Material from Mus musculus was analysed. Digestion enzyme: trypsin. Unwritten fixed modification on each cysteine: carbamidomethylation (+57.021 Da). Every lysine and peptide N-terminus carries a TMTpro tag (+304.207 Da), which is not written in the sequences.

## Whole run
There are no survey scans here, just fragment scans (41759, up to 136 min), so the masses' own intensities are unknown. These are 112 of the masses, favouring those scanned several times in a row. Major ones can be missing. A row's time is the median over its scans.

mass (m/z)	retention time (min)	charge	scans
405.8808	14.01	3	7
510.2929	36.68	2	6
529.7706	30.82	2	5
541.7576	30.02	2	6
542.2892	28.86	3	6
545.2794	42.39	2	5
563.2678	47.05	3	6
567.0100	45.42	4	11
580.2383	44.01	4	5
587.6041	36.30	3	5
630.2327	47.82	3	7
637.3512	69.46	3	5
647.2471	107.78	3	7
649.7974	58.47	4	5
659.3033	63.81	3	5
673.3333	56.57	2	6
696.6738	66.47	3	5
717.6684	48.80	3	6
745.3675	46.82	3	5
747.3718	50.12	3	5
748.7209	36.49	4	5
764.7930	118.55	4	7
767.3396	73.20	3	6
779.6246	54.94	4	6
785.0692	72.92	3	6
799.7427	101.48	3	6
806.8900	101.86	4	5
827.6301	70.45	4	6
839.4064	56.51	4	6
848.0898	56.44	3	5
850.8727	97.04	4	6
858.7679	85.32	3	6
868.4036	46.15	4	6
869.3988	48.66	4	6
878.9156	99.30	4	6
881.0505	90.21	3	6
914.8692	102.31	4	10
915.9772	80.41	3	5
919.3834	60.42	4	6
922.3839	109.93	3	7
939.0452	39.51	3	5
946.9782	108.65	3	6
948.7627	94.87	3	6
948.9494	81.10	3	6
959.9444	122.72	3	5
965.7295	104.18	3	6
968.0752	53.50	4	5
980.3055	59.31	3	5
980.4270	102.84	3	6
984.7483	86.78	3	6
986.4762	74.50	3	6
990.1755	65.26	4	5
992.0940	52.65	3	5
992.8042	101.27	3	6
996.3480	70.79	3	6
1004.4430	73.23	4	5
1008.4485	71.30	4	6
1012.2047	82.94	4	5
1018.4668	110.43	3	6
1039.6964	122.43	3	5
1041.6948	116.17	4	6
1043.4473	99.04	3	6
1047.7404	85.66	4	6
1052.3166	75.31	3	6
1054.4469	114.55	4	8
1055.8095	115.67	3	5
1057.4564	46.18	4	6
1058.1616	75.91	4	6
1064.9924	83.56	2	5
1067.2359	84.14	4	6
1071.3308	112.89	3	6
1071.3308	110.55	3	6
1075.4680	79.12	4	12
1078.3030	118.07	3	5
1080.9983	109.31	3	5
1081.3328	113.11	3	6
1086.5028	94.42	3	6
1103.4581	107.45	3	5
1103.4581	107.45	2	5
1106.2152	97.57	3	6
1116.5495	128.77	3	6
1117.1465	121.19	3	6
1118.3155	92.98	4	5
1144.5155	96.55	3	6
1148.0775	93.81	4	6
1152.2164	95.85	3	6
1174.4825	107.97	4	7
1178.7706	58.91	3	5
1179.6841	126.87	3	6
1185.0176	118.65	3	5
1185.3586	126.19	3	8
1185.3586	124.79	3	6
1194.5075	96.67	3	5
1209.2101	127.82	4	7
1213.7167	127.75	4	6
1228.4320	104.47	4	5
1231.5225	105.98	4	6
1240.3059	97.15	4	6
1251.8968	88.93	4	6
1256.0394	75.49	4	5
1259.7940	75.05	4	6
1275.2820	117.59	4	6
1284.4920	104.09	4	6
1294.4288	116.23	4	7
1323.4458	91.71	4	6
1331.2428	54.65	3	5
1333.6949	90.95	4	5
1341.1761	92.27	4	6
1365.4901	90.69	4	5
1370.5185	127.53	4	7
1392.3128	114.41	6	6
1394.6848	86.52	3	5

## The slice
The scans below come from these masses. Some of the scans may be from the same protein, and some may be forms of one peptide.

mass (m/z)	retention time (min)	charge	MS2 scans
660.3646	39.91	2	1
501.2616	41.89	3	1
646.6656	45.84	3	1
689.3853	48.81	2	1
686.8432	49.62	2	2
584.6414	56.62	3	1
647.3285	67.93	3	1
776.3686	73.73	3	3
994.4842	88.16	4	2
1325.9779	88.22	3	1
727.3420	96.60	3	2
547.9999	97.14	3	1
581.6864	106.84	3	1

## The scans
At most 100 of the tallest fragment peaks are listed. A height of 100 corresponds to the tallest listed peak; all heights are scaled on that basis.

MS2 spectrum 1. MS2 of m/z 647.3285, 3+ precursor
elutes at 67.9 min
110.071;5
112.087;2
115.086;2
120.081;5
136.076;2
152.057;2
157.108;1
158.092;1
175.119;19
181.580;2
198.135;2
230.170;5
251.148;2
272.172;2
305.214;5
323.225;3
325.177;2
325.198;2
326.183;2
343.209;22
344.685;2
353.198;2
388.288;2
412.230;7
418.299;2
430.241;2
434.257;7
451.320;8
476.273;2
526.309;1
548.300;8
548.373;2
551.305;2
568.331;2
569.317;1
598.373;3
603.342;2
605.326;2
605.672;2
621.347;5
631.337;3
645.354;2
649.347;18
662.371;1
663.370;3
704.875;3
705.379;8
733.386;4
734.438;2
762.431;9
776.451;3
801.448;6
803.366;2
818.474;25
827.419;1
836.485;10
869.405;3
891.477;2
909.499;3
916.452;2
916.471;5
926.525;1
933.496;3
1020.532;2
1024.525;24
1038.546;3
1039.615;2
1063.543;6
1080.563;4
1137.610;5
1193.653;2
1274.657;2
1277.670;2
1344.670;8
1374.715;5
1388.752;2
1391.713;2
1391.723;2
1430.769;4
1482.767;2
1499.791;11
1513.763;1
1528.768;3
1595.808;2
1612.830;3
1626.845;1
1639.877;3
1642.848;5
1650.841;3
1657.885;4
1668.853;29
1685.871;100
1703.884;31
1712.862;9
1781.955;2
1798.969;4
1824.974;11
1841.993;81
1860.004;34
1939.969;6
Call: ENTLFDIHRS(ph)PAR [high]
Source protein: ATPase family, AAA domain containing 2B (Atad2b, E9Q166)
Labelled peaks:
110.071	imm. H
112.087	imm. R-NH3
120.081	imm. F
157.108	y1-H2O
158.092	y1-NH3
175.119	y1
305.214	whole tag
325.198	y3-H2O
326.183	y3-NH3
343.209	y3
353.198	y6-H3PO4²⁺
412.230	y4-H3PO4
434.257	b1
548.300	b2
568.331	y5-H3PO4
621.347	a3
631.337	b3-H2O
649.347	b3
704.875	y12-H3PO4²⁺
734.438	a4
762.431	b4
803.366	y6
818.474	y7-H3PO4
909.499	b5
916.452	y7
933.496	y8-H3PO4
1024.525	b6
1080.563	y9-H3PO4
1137.610	b7
1193.653	y10-H3PO4
1430.769	b9
1499.791	b10-H3PO4
1939.969	prec

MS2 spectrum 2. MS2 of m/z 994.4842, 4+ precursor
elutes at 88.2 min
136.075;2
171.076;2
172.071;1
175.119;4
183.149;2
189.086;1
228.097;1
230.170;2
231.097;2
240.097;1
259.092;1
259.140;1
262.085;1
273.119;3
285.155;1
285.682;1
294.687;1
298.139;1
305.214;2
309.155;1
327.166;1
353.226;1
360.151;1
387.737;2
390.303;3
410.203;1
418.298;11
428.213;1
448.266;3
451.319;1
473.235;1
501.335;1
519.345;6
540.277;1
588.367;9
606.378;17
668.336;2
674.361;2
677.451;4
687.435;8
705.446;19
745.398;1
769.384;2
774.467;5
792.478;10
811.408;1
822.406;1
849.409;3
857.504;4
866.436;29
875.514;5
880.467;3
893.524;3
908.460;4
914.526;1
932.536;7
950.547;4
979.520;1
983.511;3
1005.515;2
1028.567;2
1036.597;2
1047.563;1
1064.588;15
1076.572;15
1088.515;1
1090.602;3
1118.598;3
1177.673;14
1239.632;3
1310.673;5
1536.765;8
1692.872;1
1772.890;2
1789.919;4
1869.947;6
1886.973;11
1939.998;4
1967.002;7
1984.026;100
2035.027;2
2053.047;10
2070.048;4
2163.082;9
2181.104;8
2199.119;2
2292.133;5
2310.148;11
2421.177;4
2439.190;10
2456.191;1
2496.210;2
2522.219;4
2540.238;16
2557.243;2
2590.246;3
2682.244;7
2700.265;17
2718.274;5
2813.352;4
Call: ITSVSTGNLCTEEQS(ph)PPPRPEAYPIPTQTYTR [fairly high]; alternatively ITSVSTGNLCT(ph)EEQSPPPRPEAYPIPTQTYTR [very low]
Localization is not certain.
Source protein: Afadin (Afdn, Q9QZQ1)
Labelled peaks (best match):
136.075	imm. Y
171.076	internal TS-H2O
172.071	internal GN
175.119	y1
189.086	internal TS
231.097	internal TE
259.092	internal EE
259.140	y2-NH3
262.085	internal CT
273.119	internal TGN
285.155	internal GNL
298.139	internal PEA
305.214	whole tag
309.155	internal PTQ-H2O
327.166	internal PTQ
360.151	internal STGN
390.303	a1
418.298	b1
428.213	internal PTQT
448.266	internal PPPR
501.335	b2-H2O
519.345	b2
540.277	y4
588.367	b3-H2O
606.378	b3
668.336	y5
674.361	internal PPPRPE
677.451	a4
687.435	b4-H2O
705.446	b4
769.384	y6
774.467	b5-H2O
792.478	b5
849.409	y7-NH3
866.436	y7
875.514	b6-H2O
893.524	b6
932.536	b7-H2O
950.547	b7
979.520	y8
983.511	y17-H2O²⁺
1036.597	a8
1047.563	b8-NH3
1064.588	b8
1076.572	y9
1177.673	b9
1239.632	y10
1310.673	y11
1536.765	y13
1692.872	y14
1772.890	y15-NH3
1789.919	y15
1869.947	y16-NH3
1886.973	y16
1967.002	y17-NH3
1984.026	y17
2053.047	y18-H3PO4
2181.104	y19-H3PO4
2310.148	y20-H3PO4
2540.238	y22-H3PO4
2700.265	y23-H3PO4
2718.274	b22-H2O
2813.352	y24-H3PO4

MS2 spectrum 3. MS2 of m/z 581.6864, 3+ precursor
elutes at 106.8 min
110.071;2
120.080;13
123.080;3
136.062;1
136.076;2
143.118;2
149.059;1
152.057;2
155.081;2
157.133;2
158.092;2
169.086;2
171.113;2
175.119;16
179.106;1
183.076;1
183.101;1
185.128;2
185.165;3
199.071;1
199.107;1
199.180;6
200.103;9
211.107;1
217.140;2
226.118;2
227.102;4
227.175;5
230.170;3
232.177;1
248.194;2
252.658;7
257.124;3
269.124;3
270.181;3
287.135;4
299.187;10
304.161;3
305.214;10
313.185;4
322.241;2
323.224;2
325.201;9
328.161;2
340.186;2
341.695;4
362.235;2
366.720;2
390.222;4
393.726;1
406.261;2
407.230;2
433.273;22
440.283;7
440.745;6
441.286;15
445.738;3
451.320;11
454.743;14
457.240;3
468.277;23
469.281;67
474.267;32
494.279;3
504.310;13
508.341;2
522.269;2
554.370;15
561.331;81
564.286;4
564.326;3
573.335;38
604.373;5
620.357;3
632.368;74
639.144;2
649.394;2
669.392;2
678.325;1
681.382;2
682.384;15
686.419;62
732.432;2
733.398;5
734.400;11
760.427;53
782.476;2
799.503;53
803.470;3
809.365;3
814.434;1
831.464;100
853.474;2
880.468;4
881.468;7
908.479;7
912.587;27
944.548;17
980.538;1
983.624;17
Call: QAGAQALILVGLER [high]
Source protein: Collagen alpha-3(VI) chain (Col6a3, E9PWQ3)
Labelled peaks:
143.118	internal GL-CO
157.133	internal AL-CO
158.092	y1-NH3
171.113	internal GL
175.119	y1
185.128	internal AL
199.180	internal LI-CO
200.103	internal AQ
227.175	internal LI
257.124	internal GAQ
270.181	internal LVG
287.135	y2-NH3
304.161	y2
305.214	whole tag
313.185	internal QAL
328.161	internal AGAQ
433.273	b1
457.240	y4-NH3
474.267	y4
504.310	b2
561.331	b3
573.335	y5
604.373	a4
632.368	b4
669.392	y6-NH3
686.419	y6
732.432	a5
760.427	b5
782.476	y7-NH3
799.503	y7
803.470	a6
814.434	b6-NH3
831.464	b6
912.587	y8
944.548	b7
983.624	y9

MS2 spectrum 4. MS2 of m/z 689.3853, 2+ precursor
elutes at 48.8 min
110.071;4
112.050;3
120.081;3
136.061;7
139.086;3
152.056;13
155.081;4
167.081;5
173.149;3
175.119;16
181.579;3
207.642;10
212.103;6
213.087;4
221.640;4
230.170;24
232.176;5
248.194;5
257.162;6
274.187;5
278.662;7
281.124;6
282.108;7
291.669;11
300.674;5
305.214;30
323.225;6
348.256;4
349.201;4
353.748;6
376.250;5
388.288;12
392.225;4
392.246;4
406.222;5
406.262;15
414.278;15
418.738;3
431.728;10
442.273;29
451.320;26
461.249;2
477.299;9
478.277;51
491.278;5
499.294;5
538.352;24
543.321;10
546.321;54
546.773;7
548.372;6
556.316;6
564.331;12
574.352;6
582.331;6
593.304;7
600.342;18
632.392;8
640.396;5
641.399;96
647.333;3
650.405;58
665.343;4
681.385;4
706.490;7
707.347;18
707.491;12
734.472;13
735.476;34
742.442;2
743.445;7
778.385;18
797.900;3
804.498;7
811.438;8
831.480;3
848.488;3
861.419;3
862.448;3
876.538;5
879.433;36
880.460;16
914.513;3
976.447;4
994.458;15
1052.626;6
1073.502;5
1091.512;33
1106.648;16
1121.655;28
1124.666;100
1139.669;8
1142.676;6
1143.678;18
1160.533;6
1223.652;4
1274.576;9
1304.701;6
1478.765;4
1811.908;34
Call: TAS(ph)PVSK [fairly high]
Source protein: PH and SEC7 domain-containing protein 3 (Psd3, Q2PFD7)
Labelled peaks:
305.214	whole tag
406.262	b1
451.320	y1
477.299	b2
538.352	y2
546.321	b3-H3PO4
640.396	prec-H3PO4²⁺
734.472	y4
742.442	b5-H3PO4

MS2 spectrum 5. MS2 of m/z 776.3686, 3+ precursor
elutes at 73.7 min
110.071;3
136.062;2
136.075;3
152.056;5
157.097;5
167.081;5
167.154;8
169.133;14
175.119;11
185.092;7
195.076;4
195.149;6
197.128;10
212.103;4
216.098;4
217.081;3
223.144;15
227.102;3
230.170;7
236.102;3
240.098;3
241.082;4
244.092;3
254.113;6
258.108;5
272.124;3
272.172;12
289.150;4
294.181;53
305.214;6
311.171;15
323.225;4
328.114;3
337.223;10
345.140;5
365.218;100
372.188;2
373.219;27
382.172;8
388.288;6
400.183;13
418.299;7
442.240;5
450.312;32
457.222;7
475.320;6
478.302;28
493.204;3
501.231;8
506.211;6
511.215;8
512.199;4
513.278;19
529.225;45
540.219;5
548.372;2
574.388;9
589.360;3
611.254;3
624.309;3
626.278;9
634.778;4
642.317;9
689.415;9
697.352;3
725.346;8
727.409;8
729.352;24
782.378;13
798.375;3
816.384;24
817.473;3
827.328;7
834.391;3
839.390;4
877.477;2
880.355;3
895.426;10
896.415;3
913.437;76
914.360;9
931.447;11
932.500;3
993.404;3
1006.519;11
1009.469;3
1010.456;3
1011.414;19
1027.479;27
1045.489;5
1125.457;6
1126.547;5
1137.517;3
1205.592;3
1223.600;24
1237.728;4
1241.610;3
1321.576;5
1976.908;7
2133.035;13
Call: LGVDQDGTAN(deam)GLPS(ph)GEGTPR at M+1 [medium]
Source protein: Bromodomain and WD repeat-containing protein 1 (Brwd1, Q921C3), if the peptide is right
Labelled peaks:
175.119	y1
272.172	y2
305.214	whole tag
373.219	y3
418.299	b1
475.320	b2
574.388	b3
689.415	b4
782.378	y8-H3PO4
817.473	b5
880.355	y8
932.500	b6

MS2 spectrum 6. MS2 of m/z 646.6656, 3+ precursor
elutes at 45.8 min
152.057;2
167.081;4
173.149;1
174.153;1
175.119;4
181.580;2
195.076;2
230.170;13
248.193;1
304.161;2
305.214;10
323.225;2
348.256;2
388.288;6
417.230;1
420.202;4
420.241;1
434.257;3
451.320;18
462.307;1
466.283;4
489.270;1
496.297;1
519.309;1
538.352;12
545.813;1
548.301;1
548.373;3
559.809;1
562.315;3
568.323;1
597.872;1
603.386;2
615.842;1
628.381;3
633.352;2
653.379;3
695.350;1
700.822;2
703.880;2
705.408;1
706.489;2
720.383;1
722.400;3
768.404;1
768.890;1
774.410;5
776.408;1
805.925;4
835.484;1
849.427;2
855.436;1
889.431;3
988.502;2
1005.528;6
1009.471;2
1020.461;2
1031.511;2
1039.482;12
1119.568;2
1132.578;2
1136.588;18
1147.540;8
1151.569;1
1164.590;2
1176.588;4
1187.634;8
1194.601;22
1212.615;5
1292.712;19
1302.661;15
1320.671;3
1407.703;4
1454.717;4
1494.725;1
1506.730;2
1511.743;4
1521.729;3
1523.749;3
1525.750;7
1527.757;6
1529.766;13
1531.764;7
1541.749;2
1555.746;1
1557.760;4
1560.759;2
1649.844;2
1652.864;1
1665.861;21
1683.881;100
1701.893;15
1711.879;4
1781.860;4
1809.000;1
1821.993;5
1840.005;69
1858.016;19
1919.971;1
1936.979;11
Call: EQASERLS(ph)DSK [fairly high]
Source protein: Small subunit processome component 20 homolog (Utp20, Q5XG71)
Labelled peaks:
305.214	whole tag
434.257	b1
451.320	y1
496.297	y6-H3PO4²⁺
538.352	y2
559.809	b7²⁺
562.315	b2
633.352	b3
653.379	y3
695.350	b10-H3PO4²⁺
700.822	b9²⁺
703.880	y10-H3PO4²⁺
720.383	b4
722.400	y4-H3PO4
835.484	y5-H3PO4
849.427	b5
988.502	b6-NH3
1005.528	b6
1187.634	b8-H3PO4
1302.661	b9-H3PO4

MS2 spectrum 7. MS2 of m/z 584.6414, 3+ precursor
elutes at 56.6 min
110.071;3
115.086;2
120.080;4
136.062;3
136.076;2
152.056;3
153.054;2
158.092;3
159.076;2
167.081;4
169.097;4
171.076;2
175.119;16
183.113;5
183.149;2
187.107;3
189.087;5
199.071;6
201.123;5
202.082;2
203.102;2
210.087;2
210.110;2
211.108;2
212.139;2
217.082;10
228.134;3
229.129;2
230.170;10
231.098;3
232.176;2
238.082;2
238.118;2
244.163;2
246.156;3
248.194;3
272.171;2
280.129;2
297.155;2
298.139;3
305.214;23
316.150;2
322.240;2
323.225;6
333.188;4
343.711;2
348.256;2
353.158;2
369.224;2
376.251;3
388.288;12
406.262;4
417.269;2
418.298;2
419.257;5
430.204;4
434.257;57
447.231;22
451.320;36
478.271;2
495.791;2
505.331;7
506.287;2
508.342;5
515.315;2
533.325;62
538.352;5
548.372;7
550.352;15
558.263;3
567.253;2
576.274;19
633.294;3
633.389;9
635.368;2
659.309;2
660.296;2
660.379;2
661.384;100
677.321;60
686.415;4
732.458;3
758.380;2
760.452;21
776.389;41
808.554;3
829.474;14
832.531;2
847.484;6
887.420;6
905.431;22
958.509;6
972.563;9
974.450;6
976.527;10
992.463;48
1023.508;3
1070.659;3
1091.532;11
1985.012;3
Call: EVQVSEVTENSAR [high]
Source protein: Collagen alpha-3(VI) chain (Col6a3, E9PWQ3)
Labelled peaks:
158.092	y1-NH3
159.076	internal SA
169.097	internal VS-H2O
175.119	y1
183.113	internal VT-H2O
187.107	internal VS
189.087	internal SE-CO
199.071	internal SE-H2O
201.123	internal VT
202.082	internal NS
203.102	internal TE-CO
217.082	internal SE
228.134	internal VQ
229.129	y2-NH3
231.098	internal TE
246.156	y2
280.129	y5-NH3²⁺
298.139	internal VSE-H2O
305.214	whole tag
316.150	internal VSE
333.188	y3
406.262	a1
430.204	y4-NH3
434.257	b1
447.231	y4
505.331	a2
515.315	b2-H2O
533.325	b2
558.263	y5-H2O
576.274	y5
633.389	a3
659.309	y6-H2O
660.296	y6-NH3
661.384	b3
677.321	y6
732.458	a4
758.380	y7-H2O
760.452	b4
776.389	y7
829.474	b5-H2O
847.484	b5
887.420	y8-H2O
905.431	y8
958.509	b6-H2O
974.450	y9-H2O
976.527	b6
992.463	y9
1091.532	y10

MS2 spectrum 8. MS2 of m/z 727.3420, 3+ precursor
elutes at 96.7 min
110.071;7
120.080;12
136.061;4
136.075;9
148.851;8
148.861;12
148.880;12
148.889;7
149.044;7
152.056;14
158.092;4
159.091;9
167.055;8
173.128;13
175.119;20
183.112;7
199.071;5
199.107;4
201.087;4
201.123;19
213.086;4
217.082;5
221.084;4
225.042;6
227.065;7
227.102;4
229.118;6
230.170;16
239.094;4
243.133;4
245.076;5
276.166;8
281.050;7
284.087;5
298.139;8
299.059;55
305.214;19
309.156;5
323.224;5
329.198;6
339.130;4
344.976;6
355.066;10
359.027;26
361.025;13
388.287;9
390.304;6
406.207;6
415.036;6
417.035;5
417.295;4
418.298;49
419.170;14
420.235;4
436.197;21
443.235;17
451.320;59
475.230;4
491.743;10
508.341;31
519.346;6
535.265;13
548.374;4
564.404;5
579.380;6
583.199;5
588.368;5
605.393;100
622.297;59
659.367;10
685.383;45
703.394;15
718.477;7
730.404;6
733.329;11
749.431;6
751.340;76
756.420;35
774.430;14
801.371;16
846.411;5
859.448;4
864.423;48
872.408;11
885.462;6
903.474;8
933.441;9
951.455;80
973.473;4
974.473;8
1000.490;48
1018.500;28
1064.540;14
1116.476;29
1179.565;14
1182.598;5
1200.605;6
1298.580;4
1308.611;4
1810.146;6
Call: LTS(ph)DAEDLSLESVCTR [high]
Source protein: Bromodomain and WD repeat-containing protein 1 (Brwd1, Q921C3)
Labelled peaks:
158.092	y1-NH3
173.128	internal LS-CO
175.119	y1
183.112	internal LS-H2O
199.071	internal ES-H2O
201.087	internal AE
201.123	internal LS
217.082	internal ES
227.065	internal ED-H2O
229.118	internal DL
243.133	internal LE
245.076	internal ED
276.166	y2
305.214	whole tag
390.304	a1
418.298	b1
419.170	y3-NH3
436.197	y3
519.346	b2
535.265	y4
588.368	b3-H3PO4
622.297	y5
703.394	b4-H3PO4
733.329	y6-H2O
751.340	y6
774.430	b5-H3PO4
801.371	b4
846.411	y7-H2O
864.423	y7
872.408	b5
903.474	b6-H3PO4
933.441	y8-H2O
951.455	y8
1018.500	b7-H3PO4
1064.540	y9
1116.476	b7
1179.565	y10
1298.580	b9-H2O
1308.611	y11

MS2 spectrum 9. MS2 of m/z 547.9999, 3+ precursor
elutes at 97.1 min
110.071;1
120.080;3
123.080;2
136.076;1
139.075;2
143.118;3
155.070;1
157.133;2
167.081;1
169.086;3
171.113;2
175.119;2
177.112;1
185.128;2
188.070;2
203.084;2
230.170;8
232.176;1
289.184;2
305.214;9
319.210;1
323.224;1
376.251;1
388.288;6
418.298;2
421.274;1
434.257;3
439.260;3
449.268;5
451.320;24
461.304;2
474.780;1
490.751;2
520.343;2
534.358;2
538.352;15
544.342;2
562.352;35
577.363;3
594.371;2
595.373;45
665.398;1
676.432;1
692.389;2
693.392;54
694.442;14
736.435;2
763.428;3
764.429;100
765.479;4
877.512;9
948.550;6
Call: GSIMALAVGSK [high]
Source protein: Collagen alpha-3(VI) chain (Col6a3, E9PWQ3)
Labelled peaks:
143.118	internal AV-CO
157.133	internal AL-CO
171.113	internal AV
185.128	internal AL
203.084	internal MA
289.184	y3-H2O²⁺
305.214	whole tag
421.274	a2
449.268	b2
451.320	y1
520.343	y2-H2O
534.358	a3
538.352	y2
544.342	b3-H2O
562.352	b3
577.363	y3-H2O
595.373	y3
665.398	a4
676.432	y4-H2O
693.392	b4
694.442	y4
736.435	a5
764.429	b5
765.479	y5
877.512	b6
948.550	b7

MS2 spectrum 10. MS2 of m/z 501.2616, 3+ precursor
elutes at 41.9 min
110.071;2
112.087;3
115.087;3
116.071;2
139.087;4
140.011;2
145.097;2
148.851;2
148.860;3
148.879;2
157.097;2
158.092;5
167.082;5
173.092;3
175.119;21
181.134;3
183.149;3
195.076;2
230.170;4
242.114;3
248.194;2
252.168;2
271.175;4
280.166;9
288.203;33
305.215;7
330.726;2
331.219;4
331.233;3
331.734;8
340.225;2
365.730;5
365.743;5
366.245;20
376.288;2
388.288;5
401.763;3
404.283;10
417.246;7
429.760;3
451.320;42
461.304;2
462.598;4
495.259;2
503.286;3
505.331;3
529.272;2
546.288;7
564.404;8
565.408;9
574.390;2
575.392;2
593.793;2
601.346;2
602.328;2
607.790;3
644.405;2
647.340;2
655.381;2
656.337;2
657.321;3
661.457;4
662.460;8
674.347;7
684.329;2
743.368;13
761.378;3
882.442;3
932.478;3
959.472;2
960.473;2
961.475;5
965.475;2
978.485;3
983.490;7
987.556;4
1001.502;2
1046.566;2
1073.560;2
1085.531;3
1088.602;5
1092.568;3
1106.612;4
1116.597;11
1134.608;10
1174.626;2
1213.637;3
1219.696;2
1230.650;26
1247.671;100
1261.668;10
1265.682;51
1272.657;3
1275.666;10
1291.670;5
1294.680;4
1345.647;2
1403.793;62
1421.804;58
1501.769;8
Call: VTRS(ph)QEELR [high]
Source protein: Afadin (Afdn, Q9QZQ1)
Labelled peaks:
112.087	imm. R-NH3
158.092	y1-NH3
175.119	y1
271.175	y2-NH3
288.203	y2
305.215	whole tag
331.219	b3²⁺
365.730	b4-H3PO4²⁺
376.288	a1
404.283	b1
417.246	y3
429.760	b5-H3PO4²⁺
495.259	prec-H2O³⁺
505.331	b2
546.288	y4
607.790	b7²⁺
644.405	b3-NH3
656.337	y5-H2O
657.321	y5-NH3
674.347	y5
743.368	y6-H3PO4
987.556	b6-H3PO4
1085.531	b6
1116.597	b7-H3PO4
1501.769	prec

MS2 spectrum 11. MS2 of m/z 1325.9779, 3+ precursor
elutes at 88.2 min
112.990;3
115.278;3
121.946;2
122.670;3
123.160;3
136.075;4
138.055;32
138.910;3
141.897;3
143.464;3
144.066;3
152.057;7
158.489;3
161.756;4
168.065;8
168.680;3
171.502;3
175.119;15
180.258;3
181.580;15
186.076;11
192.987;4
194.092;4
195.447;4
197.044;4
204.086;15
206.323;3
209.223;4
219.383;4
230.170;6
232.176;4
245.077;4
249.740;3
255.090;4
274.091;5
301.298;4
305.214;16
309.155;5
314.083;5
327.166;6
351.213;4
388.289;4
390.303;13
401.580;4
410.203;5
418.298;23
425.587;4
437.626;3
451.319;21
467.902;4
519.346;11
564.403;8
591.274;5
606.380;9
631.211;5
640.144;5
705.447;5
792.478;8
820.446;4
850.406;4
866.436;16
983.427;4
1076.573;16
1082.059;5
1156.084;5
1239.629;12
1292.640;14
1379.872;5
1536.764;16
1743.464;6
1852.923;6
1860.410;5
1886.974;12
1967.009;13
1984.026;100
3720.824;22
Call: ITSVSTGNLCTEEQS(ph)PPPRPEAYPIPTQTYTR at M+1 [medium]; alternatively ITSVST(ph)GNLCTEEQSPPPRPEAYPIPTQTYTR at M+1 [very low]
Localization is not certain.
Source protein: Afadin (Afdn, Q9QZQ1)
Labelled peaks (best match):
136.075	imm. Y
175.119	y1
305.214	whole tag
309.155	internal PTQ-H2O
327.166	internal PTQ
351.213	internal PPR
390.303	a1
418.298	b1
519.346	b2
591.274	internal PTQTY
606.380	b3
705.447	b4
792.478	b5
866.436	y7
1076.573	y9
1239.629	y10
1536.764	y13
1886.974	y16
1967.009	y17-NH3
1984.026	y17

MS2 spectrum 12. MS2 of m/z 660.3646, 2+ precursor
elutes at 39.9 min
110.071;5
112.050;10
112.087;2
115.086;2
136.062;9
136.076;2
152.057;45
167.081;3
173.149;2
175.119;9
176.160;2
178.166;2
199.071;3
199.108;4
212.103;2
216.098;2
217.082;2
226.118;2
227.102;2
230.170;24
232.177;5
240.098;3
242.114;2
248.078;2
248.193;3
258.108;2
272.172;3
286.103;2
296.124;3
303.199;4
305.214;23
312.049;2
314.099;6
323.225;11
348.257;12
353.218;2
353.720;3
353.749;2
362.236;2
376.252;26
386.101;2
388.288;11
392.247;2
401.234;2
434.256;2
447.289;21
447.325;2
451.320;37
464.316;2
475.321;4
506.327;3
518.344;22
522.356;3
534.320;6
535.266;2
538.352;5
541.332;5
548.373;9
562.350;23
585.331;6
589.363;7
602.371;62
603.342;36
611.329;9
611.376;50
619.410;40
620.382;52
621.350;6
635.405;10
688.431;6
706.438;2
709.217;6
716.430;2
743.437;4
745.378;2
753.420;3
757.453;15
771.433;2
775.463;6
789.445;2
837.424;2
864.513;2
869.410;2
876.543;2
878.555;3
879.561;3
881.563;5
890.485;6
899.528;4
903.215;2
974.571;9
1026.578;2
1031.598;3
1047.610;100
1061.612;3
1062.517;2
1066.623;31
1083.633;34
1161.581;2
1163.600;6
Call: AASS(ph)PAK [high]
Source protein: Adiponectin receptor protein 1 (Adipor1, Q91VH1)
Labelled peaks:
305.214	whole tag
348.257	a1
376.252	b1
447.289	b2
451.320	y1
506.327	a3
522.356	y2
534.320	b3
603.342	b4-H3PO4
611.376	prec-H3PO4²⁺
619.410	y3
688.431	y4-H3PO4
771.433	b6-H3PO4
775.463	y5-H3PO4
869.410	b6

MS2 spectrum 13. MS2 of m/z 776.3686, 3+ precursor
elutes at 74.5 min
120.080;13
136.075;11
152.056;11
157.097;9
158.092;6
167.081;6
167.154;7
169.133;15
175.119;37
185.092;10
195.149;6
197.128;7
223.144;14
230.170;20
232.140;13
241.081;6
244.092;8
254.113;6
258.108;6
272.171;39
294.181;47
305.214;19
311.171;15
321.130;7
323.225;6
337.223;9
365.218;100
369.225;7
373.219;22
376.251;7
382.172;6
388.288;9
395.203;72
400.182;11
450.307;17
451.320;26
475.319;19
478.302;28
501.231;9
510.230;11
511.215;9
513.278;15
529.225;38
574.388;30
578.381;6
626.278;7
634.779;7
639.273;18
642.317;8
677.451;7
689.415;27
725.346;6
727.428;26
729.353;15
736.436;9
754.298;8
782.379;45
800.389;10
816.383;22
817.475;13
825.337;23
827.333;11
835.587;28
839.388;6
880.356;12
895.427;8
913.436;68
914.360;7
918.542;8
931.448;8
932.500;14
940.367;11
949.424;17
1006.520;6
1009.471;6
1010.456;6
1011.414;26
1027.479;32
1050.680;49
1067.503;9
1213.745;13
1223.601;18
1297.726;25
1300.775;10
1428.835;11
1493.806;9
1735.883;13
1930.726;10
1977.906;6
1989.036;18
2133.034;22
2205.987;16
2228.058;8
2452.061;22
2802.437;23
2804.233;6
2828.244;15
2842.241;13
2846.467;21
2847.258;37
Call: LGVDQDGTAN(deam)GLPS(ph)GEGTPR at M+1 [fairly high]
Source protein: Bromodomain and WD repeat-containing protein 1 (Brwd1, Q921C3)
Labelled peaks:
158.092	y1-NH3
175.119	y1
272.171	y2
305.214	whole tag
373.219	y3
475.319	b2
574.388	b3
689.415	b4
782.379	y8-H3PO4
817.475	b5
880.356	y8
932.500	b6
1067.503	y11-H3PO4

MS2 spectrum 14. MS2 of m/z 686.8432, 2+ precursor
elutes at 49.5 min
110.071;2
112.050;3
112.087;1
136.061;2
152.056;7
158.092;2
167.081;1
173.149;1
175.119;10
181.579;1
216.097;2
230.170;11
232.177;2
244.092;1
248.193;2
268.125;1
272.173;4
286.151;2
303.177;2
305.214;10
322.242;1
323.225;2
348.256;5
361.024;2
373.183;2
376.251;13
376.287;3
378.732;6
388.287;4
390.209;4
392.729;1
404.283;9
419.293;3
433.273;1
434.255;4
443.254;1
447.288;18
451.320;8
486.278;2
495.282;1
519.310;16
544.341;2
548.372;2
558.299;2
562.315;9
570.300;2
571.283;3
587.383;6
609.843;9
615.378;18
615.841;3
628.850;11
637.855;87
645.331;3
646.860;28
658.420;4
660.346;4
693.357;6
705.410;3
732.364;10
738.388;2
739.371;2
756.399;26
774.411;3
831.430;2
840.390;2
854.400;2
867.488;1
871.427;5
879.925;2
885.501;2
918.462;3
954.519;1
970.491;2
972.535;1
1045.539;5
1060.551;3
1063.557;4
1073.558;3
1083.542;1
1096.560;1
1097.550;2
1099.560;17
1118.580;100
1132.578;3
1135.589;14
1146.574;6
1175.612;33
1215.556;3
Call: VDVS(ph)PTSQR [fairly high]; alternatively VDVSPT(ph)SQR [very low]
Localization is not certain.
Source protein: Aconitate hydratase, mitochondrial (Aco2, Q99KI0)
Labelled peaks (best match):
112.087	imm. R-NH3
158.092	y1-NH3
175.119	y1
286.151	y2-NH3
303.177	y2
305.214	whole tag
373.183	y3-NH3
376.287	a1
390.209	y3
404.283	b1
519.310	b2
570.300	y5-H2O
571.283	y5-NH3
637.855	prec-H3PO4²⁺
756.399	y7-H3PO4
871.427	y8-H3PO4
885.501	b6-H3PO4
972.535	b7-H3PO4

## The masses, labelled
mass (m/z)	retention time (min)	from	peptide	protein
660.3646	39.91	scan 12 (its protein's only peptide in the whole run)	AASS(ph)PAK	Adipor1 (rests on one peptide)
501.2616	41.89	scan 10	VTRS(ph)QEELR	Afdn
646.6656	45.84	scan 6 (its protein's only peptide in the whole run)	EQASERLS(ph)DSK	Utp20 (rests on one peptide)
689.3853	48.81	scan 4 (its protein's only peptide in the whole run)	TAS(ph)PVSK	Psd3 (rests on one peptide)
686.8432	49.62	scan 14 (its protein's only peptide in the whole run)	VDVS(ph)PTSQR (site uncertain)	Aco2 (rests on one peptide)
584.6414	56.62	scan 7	EVQVSEVTENSAR	Col6a3
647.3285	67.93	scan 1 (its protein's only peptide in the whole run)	ENTLFDIHRS(ph)PAR	Atad2b (rests on one peptide)
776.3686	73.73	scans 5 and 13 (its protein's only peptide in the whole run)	LGVDQDGTAN(deam)GLPS(ph)GEGTPR at M+1	Brwd1 (rests on one peptide)
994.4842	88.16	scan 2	ITSVSTGNLCTEEQS(ph)PPPRPEAYPIPTQTYTR (site uncertain)	Afdn
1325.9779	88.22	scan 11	ITSVSTGNLCTEEQS(ph)PPPRPEAYPIPTQTYTR at M+1 (site uncertain)	Afdn
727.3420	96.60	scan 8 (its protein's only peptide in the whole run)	LTS(ph)DAEDLSLESVCTR	Brwd1 (rests on one peptide)
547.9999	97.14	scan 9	GSIMALAVGSK	Col6a3
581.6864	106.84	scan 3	QAGAQALILVGLER	Col6a3

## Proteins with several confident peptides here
- Scans 2, 10 and 11: 2 peptides of Afadin (Afdn, Q9QZQ1). These scans cover residues 1197-1228 and 1272-1280 of its 1820 residues.
- Scans 3, 7 and 9: 3 peptides of Collagen alpha-3(VI) chain (Col6a3, E9PWQ3). These scans cover residues 574-584, 1968-1981 and 3110-3122 of its 3284 residues.
- Scans 8 and 13: 2 peptides of Bromodomain and WD repeat-containing protein 1 (Brwd1, Q921C3). These scans cover residues 670-689 and 1925-1940 of its 2304 residues. Scan 5 may belong here too.